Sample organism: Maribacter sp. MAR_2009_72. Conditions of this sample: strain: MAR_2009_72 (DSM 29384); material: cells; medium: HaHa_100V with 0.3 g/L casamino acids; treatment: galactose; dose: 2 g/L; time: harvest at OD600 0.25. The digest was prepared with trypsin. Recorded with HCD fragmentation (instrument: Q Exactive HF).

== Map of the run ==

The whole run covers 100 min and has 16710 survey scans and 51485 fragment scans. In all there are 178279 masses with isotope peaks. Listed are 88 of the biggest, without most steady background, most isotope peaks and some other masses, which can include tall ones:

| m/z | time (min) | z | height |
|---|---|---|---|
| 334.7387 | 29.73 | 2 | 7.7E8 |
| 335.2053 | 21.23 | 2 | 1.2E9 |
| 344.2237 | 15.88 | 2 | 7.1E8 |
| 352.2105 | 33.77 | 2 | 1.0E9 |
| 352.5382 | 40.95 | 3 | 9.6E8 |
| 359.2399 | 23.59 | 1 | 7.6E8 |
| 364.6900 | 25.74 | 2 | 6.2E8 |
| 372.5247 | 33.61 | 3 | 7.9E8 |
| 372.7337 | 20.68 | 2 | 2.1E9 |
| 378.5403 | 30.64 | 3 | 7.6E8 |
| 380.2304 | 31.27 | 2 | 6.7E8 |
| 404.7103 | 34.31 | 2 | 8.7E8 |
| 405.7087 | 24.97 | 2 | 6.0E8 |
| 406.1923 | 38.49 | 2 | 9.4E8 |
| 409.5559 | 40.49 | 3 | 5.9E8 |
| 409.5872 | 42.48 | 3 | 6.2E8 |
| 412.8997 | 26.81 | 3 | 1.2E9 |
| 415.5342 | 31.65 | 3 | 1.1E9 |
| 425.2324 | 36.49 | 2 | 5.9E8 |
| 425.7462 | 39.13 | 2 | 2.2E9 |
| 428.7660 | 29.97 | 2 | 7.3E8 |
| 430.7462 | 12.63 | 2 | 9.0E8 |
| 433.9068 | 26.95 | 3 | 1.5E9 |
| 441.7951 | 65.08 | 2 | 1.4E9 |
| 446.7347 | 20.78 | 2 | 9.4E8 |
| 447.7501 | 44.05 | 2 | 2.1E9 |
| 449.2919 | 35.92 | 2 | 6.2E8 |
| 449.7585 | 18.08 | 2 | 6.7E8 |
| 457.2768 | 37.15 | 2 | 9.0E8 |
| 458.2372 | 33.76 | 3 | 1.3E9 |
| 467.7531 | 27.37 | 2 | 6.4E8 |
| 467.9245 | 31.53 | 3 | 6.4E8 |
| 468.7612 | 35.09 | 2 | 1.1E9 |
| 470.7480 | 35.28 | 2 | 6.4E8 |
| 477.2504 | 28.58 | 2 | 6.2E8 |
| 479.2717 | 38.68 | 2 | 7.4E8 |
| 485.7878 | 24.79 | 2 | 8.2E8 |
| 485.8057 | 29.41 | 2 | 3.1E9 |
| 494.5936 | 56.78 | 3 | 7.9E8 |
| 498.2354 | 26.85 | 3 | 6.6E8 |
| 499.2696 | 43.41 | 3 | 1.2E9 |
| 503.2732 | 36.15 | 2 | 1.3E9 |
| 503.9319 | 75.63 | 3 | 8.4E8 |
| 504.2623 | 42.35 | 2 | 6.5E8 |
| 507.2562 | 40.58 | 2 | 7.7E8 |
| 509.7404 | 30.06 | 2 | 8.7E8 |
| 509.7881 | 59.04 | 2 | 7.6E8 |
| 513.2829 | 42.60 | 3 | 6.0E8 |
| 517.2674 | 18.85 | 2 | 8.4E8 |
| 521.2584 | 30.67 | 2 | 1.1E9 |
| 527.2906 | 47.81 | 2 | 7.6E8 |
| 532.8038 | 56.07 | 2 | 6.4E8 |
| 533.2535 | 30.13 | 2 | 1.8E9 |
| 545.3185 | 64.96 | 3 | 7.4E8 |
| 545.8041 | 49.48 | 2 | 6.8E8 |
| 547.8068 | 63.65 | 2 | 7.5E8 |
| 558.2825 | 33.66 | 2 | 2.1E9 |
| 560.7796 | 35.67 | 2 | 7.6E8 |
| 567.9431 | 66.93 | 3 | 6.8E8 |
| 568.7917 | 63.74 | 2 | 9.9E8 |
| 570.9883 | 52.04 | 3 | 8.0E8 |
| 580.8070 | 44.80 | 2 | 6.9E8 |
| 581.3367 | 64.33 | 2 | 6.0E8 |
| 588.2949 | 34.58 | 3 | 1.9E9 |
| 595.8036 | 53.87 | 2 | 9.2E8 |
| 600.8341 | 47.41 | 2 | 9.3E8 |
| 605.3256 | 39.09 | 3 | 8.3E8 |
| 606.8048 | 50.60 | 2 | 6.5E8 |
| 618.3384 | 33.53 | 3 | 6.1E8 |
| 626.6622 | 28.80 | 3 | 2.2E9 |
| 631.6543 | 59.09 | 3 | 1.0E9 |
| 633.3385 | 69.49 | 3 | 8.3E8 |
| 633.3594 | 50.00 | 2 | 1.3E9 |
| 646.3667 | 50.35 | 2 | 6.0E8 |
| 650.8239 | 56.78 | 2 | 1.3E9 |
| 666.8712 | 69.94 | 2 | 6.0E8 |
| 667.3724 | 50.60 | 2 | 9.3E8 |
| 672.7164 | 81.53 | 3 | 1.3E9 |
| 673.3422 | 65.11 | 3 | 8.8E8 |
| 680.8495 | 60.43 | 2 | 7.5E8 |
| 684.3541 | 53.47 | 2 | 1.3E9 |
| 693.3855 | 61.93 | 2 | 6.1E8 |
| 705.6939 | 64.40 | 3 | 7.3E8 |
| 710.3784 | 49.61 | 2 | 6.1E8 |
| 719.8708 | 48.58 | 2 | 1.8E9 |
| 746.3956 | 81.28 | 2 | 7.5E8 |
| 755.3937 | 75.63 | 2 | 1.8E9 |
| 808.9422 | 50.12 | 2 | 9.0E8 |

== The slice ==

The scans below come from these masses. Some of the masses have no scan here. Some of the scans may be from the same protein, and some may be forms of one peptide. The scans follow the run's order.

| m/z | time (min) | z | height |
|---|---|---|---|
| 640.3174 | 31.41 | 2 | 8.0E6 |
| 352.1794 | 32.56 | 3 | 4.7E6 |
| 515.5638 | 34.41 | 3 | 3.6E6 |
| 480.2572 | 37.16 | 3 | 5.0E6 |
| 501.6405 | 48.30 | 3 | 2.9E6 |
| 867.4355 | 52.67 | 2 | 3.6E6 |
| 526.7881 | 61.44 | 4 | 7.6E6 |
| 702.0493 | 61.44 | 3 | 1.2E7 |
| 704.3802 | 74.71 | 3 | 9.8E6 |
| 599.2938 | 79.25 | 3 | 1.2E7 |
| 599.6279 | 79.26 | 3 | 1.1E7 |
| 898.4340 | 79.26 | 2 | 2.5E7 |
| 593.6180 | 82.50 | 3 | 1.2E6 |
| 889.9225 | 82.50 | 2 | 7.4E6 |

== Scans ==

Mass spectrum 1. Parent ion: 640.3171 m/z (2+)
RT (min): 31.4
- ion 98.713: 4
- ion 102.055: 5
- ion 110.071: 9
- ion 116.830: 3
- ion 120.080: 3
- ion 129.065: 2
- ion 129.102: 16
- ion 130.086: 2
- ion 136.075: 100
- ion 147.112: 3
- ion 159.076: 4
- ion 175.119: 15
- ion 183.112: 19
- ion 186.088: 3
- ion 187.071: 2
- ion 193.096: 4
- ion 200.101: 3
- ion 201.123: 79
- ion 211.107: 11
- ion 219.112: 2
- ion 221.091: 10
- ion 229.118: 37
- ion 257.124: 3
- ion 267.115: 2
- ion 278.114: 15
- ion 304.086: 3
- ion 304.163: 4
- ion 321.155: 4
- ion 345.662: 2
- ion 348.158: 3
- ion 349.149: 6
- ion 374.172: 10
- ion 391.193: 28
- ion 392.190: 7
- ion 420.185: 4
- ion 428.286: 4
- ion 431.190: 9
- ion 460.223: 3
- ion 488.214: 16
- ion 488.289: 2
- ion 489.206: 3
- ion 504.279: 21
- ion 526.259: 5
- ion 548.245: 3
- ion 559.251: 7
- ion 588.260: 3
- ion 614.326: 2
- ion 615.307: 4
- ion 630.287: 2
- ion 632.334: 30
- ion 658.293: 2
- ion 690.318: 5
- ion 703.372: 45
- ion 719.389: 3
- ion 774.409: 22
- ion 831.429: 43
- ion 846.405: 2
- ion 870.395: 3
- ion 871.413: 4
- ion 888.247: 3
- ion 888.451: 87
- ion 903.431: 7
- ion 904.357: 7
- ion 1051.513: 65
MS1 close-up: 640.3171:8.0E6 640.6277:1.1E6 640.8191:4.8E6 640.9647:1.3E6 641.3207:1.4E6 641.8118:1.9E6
Peak annotations: 175.119 [y(1)], 304.163 [y(2)], 391.193 [y(3)], 504.279 [y(4)], 632.334 [y(5)], 703.372 [y(6)], 774.409 [y(7)], 831.429 [y(8)], 888.451 [y(9)], 1051.513 [y(10)], 526.259 [y(10)^2], 229.118 [b(2)], 614.326 [y(5)-H2O], 615.307 [y(5)-NH3], 211.107 [b(2)-H2O], 374.172 [b(3)-H2O], 431.190 [b(4)-H2O], 488.214 [b(5)-H2O], 559.251 [b(6)-H2O], 630.287 [b(7)-H2O], 102.055 [a(1)], 201.123 [a(2)], 129.065 [internal-GA], 186.088 [internal-GGA], 193.096 [internal-YG-CO], 200.101 [internal-AQ], 221.091 [internal-YG], 257.124 [internal-GGAA], 278.114 [internal-YGG], 349.149 [internal-YGGA], 136.075 [immonium Y]
Sequence: EVYGGAAQISER, probability 0.99

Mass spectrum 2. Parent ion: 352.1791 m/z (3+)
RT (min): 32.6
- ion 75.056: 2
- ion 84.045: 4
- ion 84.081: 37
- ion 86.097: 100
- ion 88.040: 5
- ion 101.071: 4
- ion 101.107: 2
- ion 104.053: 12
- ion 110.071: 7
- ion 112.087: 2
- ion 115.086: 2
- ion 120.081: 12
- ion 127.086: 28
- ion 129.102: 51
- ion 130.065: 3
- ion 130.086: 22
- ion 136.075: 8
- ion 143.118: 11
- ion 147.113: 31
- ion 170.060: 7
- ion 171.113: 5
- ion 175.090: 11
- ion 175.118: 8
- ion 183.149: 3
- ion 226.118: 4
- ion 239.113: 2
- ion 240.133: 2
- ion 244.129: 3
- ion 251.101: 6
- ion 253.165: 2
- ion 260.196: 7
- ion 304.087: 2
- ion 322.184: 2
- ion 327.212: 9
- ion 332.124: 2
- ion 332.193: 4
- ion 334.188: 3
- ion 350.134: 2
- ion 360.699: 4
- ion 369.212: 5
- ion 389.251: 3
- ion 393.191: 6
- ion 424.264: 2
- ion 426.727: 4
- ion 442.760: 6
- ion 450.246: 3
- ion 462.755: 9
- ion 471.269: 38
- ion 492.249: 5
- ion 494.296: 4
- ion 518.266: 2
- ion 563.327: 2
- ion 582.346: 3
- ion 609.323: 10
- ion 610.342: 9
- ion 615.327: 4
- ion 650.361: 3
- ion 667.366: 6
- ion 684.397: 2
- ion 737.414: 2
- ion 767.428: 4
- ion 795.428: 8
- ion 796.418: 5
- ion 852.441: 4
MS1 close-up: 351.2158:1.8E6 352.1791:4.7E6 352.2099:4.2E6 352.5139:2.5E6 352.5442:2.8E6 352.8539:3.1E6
Peak annotations: 147.113 [y(1)], 260.196 [y(2)], 494.296 [y(4)], 609.323 [y(5)], 737.414 [y(6)], 369.212 [y(6)^2], 852.441 [y(7)], 426.727 [y(7)^2], 492.249 [y(8)^2], 129.102 [y(1)-H2O], 130.086 [y(1)-NH3], 389.251 [y(3)-H2O], 360.699 [y(6)-NH3^2], 175.090 [a(2)], 244.129 [internal-DK], 332.124 [internal-DSF-H2O], 350.134 [internal-DSF], 84.081 [immonium K-NH3], 86.097 [immonium L/I], 88.040 [immonium D], 101.107 [immonium K], 104.053 [immonium M], 120.081 [immonium F]
Sequence: AMDKDSFLK, probability 0.99

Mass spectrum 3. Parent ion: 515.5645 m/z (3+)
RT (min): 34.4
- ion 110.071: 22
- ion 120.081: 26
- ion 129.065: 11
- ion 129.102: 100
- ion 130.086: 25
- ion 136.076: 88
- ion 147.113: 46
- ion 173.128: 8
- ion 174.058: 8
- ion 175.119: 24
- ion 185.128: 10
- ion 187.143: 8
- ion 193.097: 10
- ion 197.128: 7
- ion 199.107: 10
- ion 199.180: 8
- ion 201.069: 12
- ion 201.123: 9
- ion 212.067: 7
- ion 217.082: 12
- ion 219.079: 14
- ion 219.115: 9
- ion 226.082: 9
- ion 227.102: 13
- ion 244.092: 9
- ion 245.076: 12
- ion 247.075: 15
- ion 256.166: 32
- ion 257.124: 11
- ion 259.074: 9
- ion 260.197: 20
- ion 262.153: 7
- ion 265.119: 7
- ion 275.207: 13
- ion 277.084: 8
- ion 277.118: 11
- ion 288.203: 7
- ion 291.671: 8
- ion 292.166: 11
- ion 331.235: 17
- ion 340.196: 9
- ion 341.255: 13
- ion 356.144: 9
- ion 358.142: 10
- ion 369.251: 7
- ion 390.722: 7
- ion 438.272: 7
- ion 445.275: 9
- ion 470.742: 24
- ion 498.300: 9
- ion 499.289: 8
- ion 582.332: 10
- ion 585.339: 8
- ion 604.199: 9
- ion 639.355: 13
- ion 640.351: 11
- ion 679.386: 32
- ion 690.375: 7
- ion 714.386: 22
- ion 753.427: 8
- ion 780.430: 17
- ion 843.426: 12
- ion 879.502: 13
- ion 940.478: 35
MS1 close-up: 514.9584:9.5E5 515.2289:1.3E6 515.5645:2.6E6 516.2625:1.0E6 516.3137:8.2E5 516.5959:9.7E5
Peak annotations: 147.113 [y(1)], 275.207 [y(2)], 438.272 [y(3)], 585.339 [y(4)], 714.386 [y(5)], 843.426 [y(6)], 940.478 [y(7)], 470.742 [y(7)^2], 247.075 [b(2)], 604.199 [b(5)], 129.102 [y(1)-H2O], 130.086 [y(1)-NH3], 219.079 [a(2)], 356.144 [internal-PEE], 120.081 [immonium F], 136.076 [immonium Y]
Sequence: MDENNPEEFYKK with an M+1 precursor, probability 0.99

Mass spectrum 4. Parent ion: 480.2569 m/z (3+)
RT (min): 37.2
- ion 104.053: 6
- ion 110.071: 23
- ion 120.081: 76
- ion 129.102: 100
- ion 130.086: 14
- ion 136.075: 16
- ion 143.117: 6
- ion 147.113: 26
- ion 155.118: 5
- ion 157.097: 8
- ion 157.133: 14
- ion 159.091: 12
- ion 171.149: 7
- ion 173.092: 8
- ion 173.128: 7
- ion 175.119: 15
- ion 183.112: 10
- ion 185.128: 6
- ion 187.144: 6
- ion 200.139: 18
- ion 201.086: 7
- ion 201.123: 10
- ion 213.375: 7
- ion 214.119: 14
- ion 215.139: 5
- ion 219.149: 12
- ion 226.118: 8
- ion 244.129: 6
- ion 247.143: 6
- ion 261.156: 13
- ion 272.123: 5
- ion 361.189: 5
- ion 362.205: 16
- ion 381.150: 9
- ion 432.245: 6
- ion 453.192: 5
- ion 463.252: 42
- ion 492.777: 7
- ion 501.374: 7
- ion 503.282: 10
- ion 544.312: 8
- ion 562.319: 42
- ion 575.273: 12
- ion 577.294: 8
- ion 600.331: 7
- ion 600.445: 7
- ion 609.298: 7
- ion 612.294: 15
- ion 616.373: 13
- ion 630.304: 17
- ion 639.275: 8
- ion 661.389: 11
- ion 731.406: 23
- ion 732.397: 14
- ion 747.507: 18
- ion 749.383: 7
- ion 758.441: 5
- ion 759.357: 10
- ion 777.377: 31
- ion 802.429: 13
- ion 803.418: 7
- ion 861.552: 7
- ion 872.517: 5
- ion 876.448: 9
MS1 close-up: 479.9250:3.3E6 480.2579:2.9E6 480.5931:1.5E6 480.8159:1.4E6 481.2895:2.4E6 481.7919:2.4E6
Peak annotations: 147.113 [y(1)], 261.156 [y(2)], 362.205 [y(3)], 463.252 [y(4)], 562.319 [y(5)], 661.389 [y(6)], 361.189 [y(10)^3], 630.304 [b(6)], 777.377 [b(7)], 876.448 [b(8)], 129.102 [y(1)-H2O], 130.086 [y(1)-NH3], 244.129 [y(2)-NH3], 173.092 [y(3)-NH3^2], 544.312 [y(5)-H2O], 612.294 [b(6)-H2O], 749.383 [a(7)], 120.081 [immonium F]
Sequence: KLDDGTFVVTTNK with an M+1 precursor, probability 0.99
From: a variant or close relative of Ferredoxin--NADP reductase (SAMN05192545_3817, A0ABY0UZY2, Maribacter dokdonensis)

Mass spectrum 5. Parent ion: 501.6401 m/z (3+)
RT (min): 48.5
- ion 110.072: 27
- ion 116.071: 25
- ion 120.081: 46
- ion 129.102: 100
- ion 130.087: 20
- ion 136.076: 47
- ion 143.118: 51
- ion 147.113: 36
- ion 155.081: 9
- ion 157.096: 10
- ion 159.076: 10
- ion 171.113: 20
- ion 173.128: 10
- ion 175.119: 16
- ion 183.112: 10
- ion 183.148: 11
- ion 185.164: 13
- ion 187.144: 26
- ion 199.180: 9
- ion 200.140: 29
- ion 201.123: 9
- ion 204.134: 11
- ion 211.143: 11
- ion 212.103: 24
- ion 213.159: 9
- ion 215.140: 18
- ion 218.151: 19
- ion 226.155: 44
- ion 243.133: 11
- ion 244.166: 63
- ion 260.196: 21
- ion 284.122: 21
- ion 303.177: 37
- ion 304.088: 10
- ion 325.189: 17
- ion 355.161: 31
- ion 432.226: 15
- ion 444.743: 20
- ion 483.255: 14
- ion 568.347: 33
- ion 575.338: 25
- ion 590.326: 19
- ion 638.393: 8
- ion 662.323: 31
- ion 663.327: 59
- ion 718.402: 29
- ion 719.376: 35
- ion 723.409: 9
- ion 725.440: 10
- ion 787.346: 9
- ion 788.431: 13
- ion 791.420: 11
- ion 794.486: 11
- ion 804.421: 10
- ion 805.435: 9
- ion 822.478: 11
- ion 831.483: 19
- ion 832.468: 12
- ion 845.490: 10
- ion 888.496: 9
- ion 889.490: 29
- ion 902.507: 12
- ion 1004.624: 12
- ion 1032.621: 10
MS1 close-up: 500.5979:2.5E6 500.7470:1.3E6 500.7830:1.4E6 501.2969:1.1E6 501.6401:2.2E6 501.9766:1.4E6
Peak annotations: 147.113 [y(1)], 244.166 [y(2)], 568.347 [y(5)], 638.393 [y(11)^2], 723.409 [b(6)], 822.478 [b(7)], 1032.621 [b(9)], 129.102 [y(1)-H2O], 130.087 [y(1)-NH3], 226.155 [y(2)-H2O], 200.140 [a(2)], 794.486 [a(7)], 1004.624 [a(9)]
Sequence: NLERPLVLPNIPK, probability 0.99

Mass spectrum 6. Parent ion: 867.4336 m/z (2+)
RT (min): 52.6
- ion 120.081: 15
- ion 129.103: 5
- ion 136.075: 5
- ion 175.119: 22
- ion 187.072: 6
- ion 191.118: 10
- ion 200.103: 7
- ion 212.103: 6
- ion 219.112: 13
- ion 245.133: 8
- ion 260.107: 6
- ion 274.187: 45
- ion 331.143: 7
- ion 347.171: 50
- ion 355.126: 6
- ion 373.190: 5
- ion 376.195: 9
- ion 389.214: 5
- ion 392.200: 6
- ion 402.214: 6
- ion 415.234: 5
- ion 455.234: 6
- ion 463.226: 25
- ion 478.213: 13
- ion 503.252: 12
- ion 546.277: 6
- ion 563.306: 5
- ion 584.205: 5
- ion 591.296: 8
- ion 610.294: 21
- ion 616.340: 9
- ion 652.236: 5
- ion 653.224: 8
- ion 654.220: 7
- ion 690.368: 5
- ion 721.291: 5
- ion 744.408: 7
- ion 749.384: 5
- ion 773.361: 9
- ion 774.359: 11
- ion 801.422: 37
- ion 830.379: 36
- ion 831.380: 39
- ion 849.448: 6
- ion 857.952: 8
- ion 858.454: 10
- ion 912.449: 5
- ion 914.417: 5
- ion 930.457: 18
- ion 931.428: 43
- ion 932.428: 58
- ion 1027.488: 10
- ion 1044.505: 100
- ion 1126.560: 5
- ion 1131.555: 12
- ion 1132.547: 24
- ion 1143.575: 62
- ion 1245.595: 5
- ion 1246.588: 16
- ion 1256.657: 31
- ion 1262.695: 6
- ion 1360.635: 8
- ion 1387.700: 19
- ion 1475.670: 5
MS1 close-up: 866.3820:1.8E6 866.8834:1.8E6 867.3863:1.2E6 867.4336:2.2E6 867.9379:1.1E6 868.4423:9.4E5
Peak annotations: 175.119 [y(1)], 274.187 [y(2)], 389.214 [y(3)], 503.252 [y(4)], 616.340 [y(5)], 801.422 [y(7)], 930.457 [y(8)], 1044.505 [y(9)], 1143.575 [y(10)], 1256.657 [y(11)], 1387.700 [y(12)], 219.112 [b(2)], 347.171 [b(3)], 478.213 [b(4)], 591.296 [b(5)], 690.368 [b(6)], 912.449 [y(8)-H2O], 1027.488 [y(9)-NH3], 749.384 [y(13)-H2O^2], 191.118 [a(2)], 200.103 [internal-AQ], 245.133 [internal-ML], 260.107 [internal-QM], 331.143 [internal-AQM], 373.190 [internal-QML], 120.081 [immonium F]
Sequence: FAQMLVNEGQLNDVR, probability 0.99
Further peaks fit a co-eluting peptide: EGADNNSLTGYFSSNR (2+, m/z 866.39): 187.072 [b(2)], 376.195 [y(3)], 463.226 [y(4)], 610.294 [y(5)], 773.361 [y(6)], 830.379 [y(7)], 931.428 [y(8)]

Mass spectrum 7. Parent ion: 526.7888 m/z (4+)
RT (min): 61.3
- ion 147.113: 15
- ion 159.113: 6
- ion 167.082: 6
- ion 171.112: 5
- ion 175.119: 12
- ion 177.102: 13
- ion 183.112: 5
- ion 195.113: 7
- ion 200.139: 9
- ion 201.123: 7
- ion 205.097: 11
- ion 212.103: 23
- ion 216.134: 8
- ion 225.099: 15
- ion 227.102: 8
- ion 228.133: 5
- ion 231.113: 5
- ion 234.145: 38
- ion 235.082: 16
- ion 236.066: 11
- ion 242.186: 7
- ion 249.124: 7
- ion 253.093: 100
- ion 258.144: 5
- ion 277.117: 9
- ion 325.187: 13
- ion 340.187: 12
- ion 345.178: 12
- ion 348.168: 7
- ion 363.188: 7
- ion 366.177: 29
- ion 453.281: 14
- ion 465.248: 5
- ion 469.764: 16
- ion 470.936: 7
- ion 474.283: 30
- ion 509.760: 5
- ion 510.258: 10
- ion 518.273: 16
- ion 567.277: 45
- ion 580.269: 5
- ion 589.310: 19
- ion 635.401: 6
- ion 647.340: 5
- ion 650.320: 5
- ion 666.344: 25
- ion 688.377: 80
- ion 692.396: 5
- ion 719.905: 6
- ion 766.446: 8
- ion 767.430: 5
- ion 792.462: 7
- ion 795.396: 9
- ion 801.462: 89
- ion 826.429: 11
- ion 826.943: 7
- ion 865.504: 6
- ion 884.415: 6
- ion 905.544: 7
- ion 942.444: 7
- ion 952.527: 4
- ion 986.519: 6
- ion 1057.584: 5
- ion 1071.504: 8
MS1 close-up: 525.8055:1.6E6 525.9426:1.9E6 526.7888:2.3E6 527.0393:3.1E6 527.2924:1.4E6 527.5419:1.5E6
Peak annotations: 147.113 [y(1)], 234.145 [y(2)], 363.188 [y(3)], 510.258 [y(4)], 567.277 [y(5)], 666.344 [y(6)], 795.396 [y(7)], 942.444 [y(8)], 1071.504 [y(9)], 826.429 [y(14)^2], 212.103 [b(2)], 325.187 [b(3)], 453.281 [b(4)], 340.187 [b(6)^2], 792.462 [b(7)], 905.544 [b(8)], 719.905 [b(12)^2], 216.134 [y(2)-H2O], 345.178 [y(3)-H2O]
Sequence: PNLKPELLKEFEVGFESK, probability 0.99

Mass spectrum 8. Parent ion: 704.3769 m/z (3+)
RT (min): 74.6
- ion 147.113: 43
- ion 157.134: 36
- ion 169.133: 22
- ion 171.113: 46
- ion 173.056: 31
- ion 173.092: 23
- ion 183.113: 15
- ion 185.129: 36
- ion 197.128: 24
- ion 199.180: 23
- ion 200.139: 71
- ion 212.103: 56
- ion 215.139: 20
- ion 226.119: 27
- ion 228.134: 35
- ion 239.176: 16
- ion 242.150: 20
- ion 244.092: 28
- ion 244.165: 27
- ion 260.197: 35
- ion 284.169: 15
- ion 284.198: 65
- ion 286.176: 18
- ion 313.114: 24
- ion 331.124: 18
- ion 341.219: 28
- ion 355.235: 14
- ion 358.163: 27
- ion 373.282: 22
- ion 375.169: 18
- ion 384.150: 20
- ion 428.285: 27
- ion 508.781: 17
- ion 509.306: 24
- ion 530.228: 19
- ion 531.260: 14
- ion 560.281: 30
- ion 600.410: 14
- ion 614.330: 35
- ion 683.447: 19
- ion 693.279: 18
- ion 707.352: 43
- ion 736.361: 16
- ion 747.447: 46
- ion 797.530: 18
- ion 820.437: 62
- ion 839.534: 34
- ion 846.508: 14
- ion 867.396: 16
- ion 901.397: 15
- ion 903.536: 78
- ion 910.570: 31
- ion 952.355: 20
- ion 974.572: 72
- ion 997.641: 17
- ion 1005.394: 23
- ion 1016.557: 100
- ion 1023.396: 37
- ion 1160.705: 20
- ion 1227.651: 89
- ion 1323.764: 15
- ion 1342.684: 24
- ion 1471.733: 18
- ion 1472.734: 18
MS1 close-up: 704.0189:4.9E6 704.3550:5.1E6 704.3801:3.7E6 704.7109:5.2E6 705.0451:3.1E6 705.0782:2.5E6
Peak annotations: 147.113 [y(1)], 284.169 [y(2)], 560.281 [y(4)], 707.352 [y(5)], 820.437 [y(6)], 1016.557 [y(8)], 508.781 [y(8)^2], 1227.651 [y(10)], 614.330 [y(10)^2], 1342.684 [y(11)], 1471.733 [y(12)], 736.361 [y(12)^2], 171.113 [b(2)], 284.198 [b(3)], 355.235 [b(4)], 509.306 [b(6)-H2O], 286.176 [internal-LAT], 358.163 [internal-IED], 1472.734 [y(12) M+1]
Sequence: GLLATAIEDPNPVLFFEHK, probability 0.99
From: Dehydrogenase E1 component subunit alpha/beta (V1I91_06900, A0ABU7IS51, Maribacter cobaltidurans)
Further peaks fit a co-eluting peptide: DGASAQYGSDAIAGVM(ox)NIILK (3+, m/z 704.02): 173.056 [b(2)], 244.092 [b(3)], 260.197 [y(2)], 331.124 [b(4)], 373.282 [y(3)], 600.410 [y(5)], 747.447 [y(6)], 846.508 [y(7)], 903.536 [y(8)], 974.572 [y(9)], 1023.396 [b(11)]

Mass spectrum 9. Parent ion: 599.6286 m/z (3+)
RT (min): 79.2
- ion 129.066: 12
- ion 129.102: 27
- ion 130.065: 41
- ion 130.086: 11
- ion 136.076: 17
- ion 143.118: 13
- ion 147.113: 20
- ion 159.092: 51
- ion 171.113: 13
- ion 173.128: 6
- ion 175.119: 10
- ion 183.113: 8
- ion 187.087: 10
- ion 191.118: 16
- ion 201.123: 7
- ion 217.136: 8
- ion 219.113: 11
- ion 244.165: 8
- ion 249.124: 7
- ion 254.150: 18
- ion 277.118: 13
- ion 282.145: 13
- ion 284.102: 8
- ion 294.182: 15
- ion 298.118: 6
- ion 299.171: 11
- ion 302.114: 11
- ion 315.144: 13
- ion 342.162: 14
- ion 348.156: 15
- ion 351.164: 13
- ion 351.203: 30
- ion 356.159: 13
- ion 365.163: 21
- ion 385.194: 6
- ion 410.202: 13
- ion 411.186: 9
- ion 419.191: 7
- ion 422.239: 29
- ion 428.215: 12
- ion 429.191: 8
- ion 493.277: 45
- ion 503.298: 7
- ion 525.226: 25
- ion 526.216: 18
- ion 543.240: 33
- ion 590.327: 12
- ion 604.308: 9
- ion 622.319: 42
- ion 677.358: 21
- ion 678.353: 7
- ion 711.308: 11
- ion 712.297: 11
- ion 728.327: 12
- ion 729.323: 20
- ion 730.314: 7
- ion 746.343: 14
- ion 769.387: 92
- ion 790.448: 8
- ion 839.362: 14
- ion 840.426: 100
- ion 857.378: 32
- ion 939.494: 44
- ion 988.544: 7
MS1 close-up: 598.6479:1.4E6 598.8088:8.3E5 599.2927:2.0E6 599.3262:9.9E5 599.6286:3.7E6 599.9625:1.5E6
Peak annotations: 147.113 [y(1)], 294.182 [y(2)], 351.203 [y(3)], 422.239 [y(4)], 493.277 [y(5)], 622.319 [y(6)], 769.387 [y(7)], 385.194 [y(7)^2], 840.426 [y(8)], 939.494 [y(9)], 299.171 [b(3)], 428.215 [b(4)], 543.240 [b(5)], 729.323 [b(6)], 857.378 [b(7)], 129.102 [y(1)-H2O], 130.086 [y(1)-NH3], 604.308 [y(6)-H2O], 282.145 [b(3)-NH3], 410.202 [b(4)-H2O], 411.186 [b(4)-NH3], 525.226 [b(5)-H2O], 526.216 [b(5)-NH3], 711.308 [b(6)-H2O], 712.297 [b(6)-NH3], 839.362 [b(7)-H2O], 129.066 [internal-AG], 143.118 [internal-GI-CO], 171.113 [internal-GI], 191.118 [internal-AF-CO], 219.113 [internal-AF], 249.124 [internal-FE-CO], 277.118 [internal-FE], 302.114 [internal-DW], 315.144 [internal-WQ], 348.156 [internal-AFE], 419.191 [internal-AFEA], 159.092 [immonium W]
Sequence: QGIEDWQVAFEAAGFK with an M+1 precursor, probability 0.99

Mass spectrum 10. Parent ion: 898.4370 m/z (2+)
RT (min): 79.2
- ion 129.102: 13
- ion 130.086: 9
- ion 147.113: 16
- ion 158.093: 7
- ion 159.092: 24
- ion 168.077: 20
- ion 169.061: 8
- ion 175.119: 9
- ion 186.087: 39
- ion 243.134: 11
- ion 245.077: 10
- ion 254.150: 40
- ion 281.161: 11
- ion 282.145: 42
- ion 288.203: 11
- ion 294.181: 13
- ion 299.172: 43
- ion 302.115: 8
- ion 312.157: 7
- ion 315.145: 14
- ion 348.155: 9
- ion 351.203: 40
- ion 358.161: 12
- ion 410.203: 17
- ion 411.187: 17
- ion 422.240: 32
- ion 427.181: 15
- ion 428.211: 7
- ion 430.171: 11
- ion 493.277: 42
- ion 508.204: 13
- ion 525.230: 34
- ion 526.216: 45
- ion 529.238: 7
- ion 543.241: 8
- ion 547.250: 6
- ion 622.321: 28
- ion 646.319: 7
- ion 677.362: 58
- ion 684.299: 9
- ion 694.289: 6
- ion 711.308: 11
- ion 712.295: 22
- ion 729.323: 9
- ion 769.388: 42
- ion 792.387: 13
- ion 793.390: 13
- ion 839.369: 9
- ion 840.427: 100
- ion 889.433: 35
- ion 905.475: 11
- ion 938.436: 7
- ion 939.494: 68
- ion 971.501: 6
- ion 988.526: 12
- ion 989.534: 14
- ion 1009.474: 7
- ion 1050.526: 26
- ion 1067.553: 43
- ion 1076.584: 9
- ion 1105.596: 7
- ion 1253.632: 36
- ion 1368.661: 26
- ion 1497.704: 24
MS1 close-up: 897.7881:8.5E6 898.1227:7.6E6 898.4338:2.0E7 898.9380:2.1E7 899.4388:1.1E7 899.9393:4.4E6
Peak annotations: 147.113 [y(1)], 294.181 [y(2)], 351.203 [y(3)], 422.240 [y(4)], 493.277 [y(5)], 622.321 [y(6)], 769.388 [y(7)], 840.427 [y(8)], 939.494 [y(9)], 1067.553 [y(10)], 1253.632 [y(11)], 1368.661 [y(12)], 1497.704 [y(13)], 186.087 [b(2)], 299.172 [b(3)], 428.211 [b(4)], 543.241 [b(5)], 729.323 [b(6)], 129.102 [y(1)-H2O], 130.086 [y(1)-NH3], 1050.526 [y(10)-NH3], 168.077 [b(2)-H2O], 169.061 [b(2)-NH3], 281.161 [b(3)-H2O], 282.145 [b(3)-NH3], 410.203 [b(4)-H2O], 411.187 [b(4)-NH3], 525.230 [b(5)-H2O], 526.216 [b(5)-NH3], 711.308 [b(6)-H2O], 712.295 [b(6)-NH3], 839.369 [b(7)-H2O], 938.436 [b(8)-H2O], 1009.474 [b(9)-H2O], 158.093 [a(2)], 889.433 [p-H2O^2], 243.134 [internal-IE], 245.077 [internal-ED], 302.115 [internal-DW], 315.145 [internal-WQ], 348.155 [internal-AFE], 358.161 [internal-IED], 430.171 [internal-DWQ], 529.238 [internal-DWQV], 159.092 [immonium W]
Sequence: QGIEDWQVAFEAAGFK, probability 0.99

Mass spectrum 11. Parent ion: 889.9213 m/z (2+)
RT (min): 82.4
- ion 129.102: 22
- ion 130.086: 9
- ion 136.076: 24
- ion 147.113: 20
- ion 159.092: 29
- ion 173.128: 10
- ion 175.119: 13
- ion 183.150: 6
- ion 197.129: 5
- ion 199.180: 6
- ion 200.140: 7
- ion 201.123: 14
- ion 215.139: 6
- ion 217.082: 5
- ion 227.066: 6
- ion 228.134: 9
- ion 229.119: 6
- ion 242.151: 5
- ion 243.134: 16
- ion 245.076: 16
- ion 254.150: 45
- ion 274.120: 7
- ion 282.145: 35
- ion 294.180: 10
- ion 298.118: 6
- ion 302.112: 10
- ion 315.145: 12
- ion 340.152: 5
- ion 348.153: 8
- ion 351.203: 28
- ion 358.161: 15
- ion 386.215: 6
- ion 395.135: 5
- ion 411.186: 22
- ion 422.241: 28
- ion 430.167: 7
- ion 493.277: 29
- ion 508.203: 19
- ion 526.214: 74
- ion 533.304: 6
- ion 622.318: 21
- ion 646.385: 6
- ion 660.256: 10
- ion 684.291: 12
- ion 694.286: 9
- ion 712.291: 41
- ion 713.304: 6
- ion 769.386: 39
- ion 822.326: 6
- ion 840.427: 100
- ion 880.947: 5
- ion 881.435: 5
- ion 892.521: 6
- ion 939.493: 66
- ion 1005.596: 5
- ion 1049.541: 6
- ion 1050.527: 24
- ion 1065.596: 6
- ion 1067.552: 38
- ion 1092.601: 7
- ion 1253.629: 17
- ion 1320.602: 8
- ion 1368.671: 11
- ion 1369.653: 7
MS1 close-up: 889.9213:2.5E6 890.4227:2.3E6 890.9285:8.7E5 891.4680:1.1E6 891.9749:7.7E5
Against scan 10, the neutral mass is about 17.03 Da lighter. Shared peaks include that scan's y(5), y(6), y(7), y(8), y(9), y(10), y(11) and y(12). Shifted by that mass: that scan's b(3) to 282.145, b(4) to 411.186, b(5) to 526.214, b(6) to 712.291.
Peak annotations: 147.113 [y(1)], 294.180 [y(2)], 351.203 [y(3)], 422.241 [y(4)], 493.277 [y(5)], 622.318 [y(6)], 769.386 [y(7)], 840.427 [y(8)], 939.493 [y(9)], 1067.552 [y(10)], 1253.629 [y(11)], 1368.671 [y(12)], 282.145 [b(3)], 411.186 [b(4)], 526.214 [b(5)], 712.291 [b(6)], 129.102 [y(1)-H2O], 130.086 [y(1)-NH3], 1049.541 [y(10)-H2O], 1050.527 [y(10)-NH3], 508.203 [b(5)-H2O], 694.286 [b(6)-H2O], 254.150 [a(3)], 200.140 [internal-QV-CO], 215.139 [internal-IE-CO], 217.082 [internal-ED-CO], 227.066 [internal-ED-H2O], 228.134 [internal-QV], 243.134 [internal-IE], 245.076 [internal-ED], 274.120 [internal-DW-CO], 302.112 [internal-DW], 315.145 [internal-WQ], 340.152 [internal-IED-H2O], 348.153 [internal-AFE], 358.161 [internal-IED], 159.092 [immonium W]
Sequence: (pyro)-QGIEDWQVAFEAAGFK, probability 0.99

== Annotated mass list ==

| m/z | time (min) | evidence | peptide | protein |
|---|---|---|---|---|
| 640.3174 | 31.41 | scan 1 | EVYGGAAQISER | - |
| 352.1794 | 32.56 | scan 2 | AMDKDSFLK | - |
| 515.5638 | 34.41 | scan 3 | MDENNPEEFYKK with an M+1 precursor | - |
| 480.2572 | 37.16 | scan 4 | KLDDGTFVVTTNK with an M+1 precursor | a variant or close relative of Ferredoxin--NADP reductase (A0ABY0UZY2) |
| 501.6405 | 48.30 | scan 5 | NLERPLVLPNIPK | - |
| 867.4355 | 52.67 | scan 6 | FAQMLVNEGQLNDVR | - |
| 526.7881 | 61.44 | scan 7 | PNLKPELLKEFEVGFESK | - |
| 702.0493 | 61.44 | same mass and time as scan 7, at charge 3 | PNLKPELLKEFEVGFESK | - |
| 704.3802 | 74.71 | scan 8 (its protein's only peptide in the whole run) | GLLATAIEDPNPVLFFEHK | Dehydrogenase E1 component subunit alpha/beta (A0ABU7IS51) (rests on one peptide) |
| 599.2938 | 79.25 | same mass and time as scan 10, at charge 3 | QGIEDWQVAFEAAGFK | - |
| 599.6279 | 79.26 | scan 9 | QGIEDWQVAFEAAGFK with an M+1 precursor | - |
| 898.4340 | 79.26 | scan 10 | QGIEDWQVAFEAAGFK | - |
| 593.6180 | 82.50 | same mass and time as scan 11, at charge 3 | (pyro)-QGIEDWQVAFEAAGFK | - |
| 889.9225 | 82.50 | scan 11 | (pyro)-QGIEDWQVAFEAAGFK | - |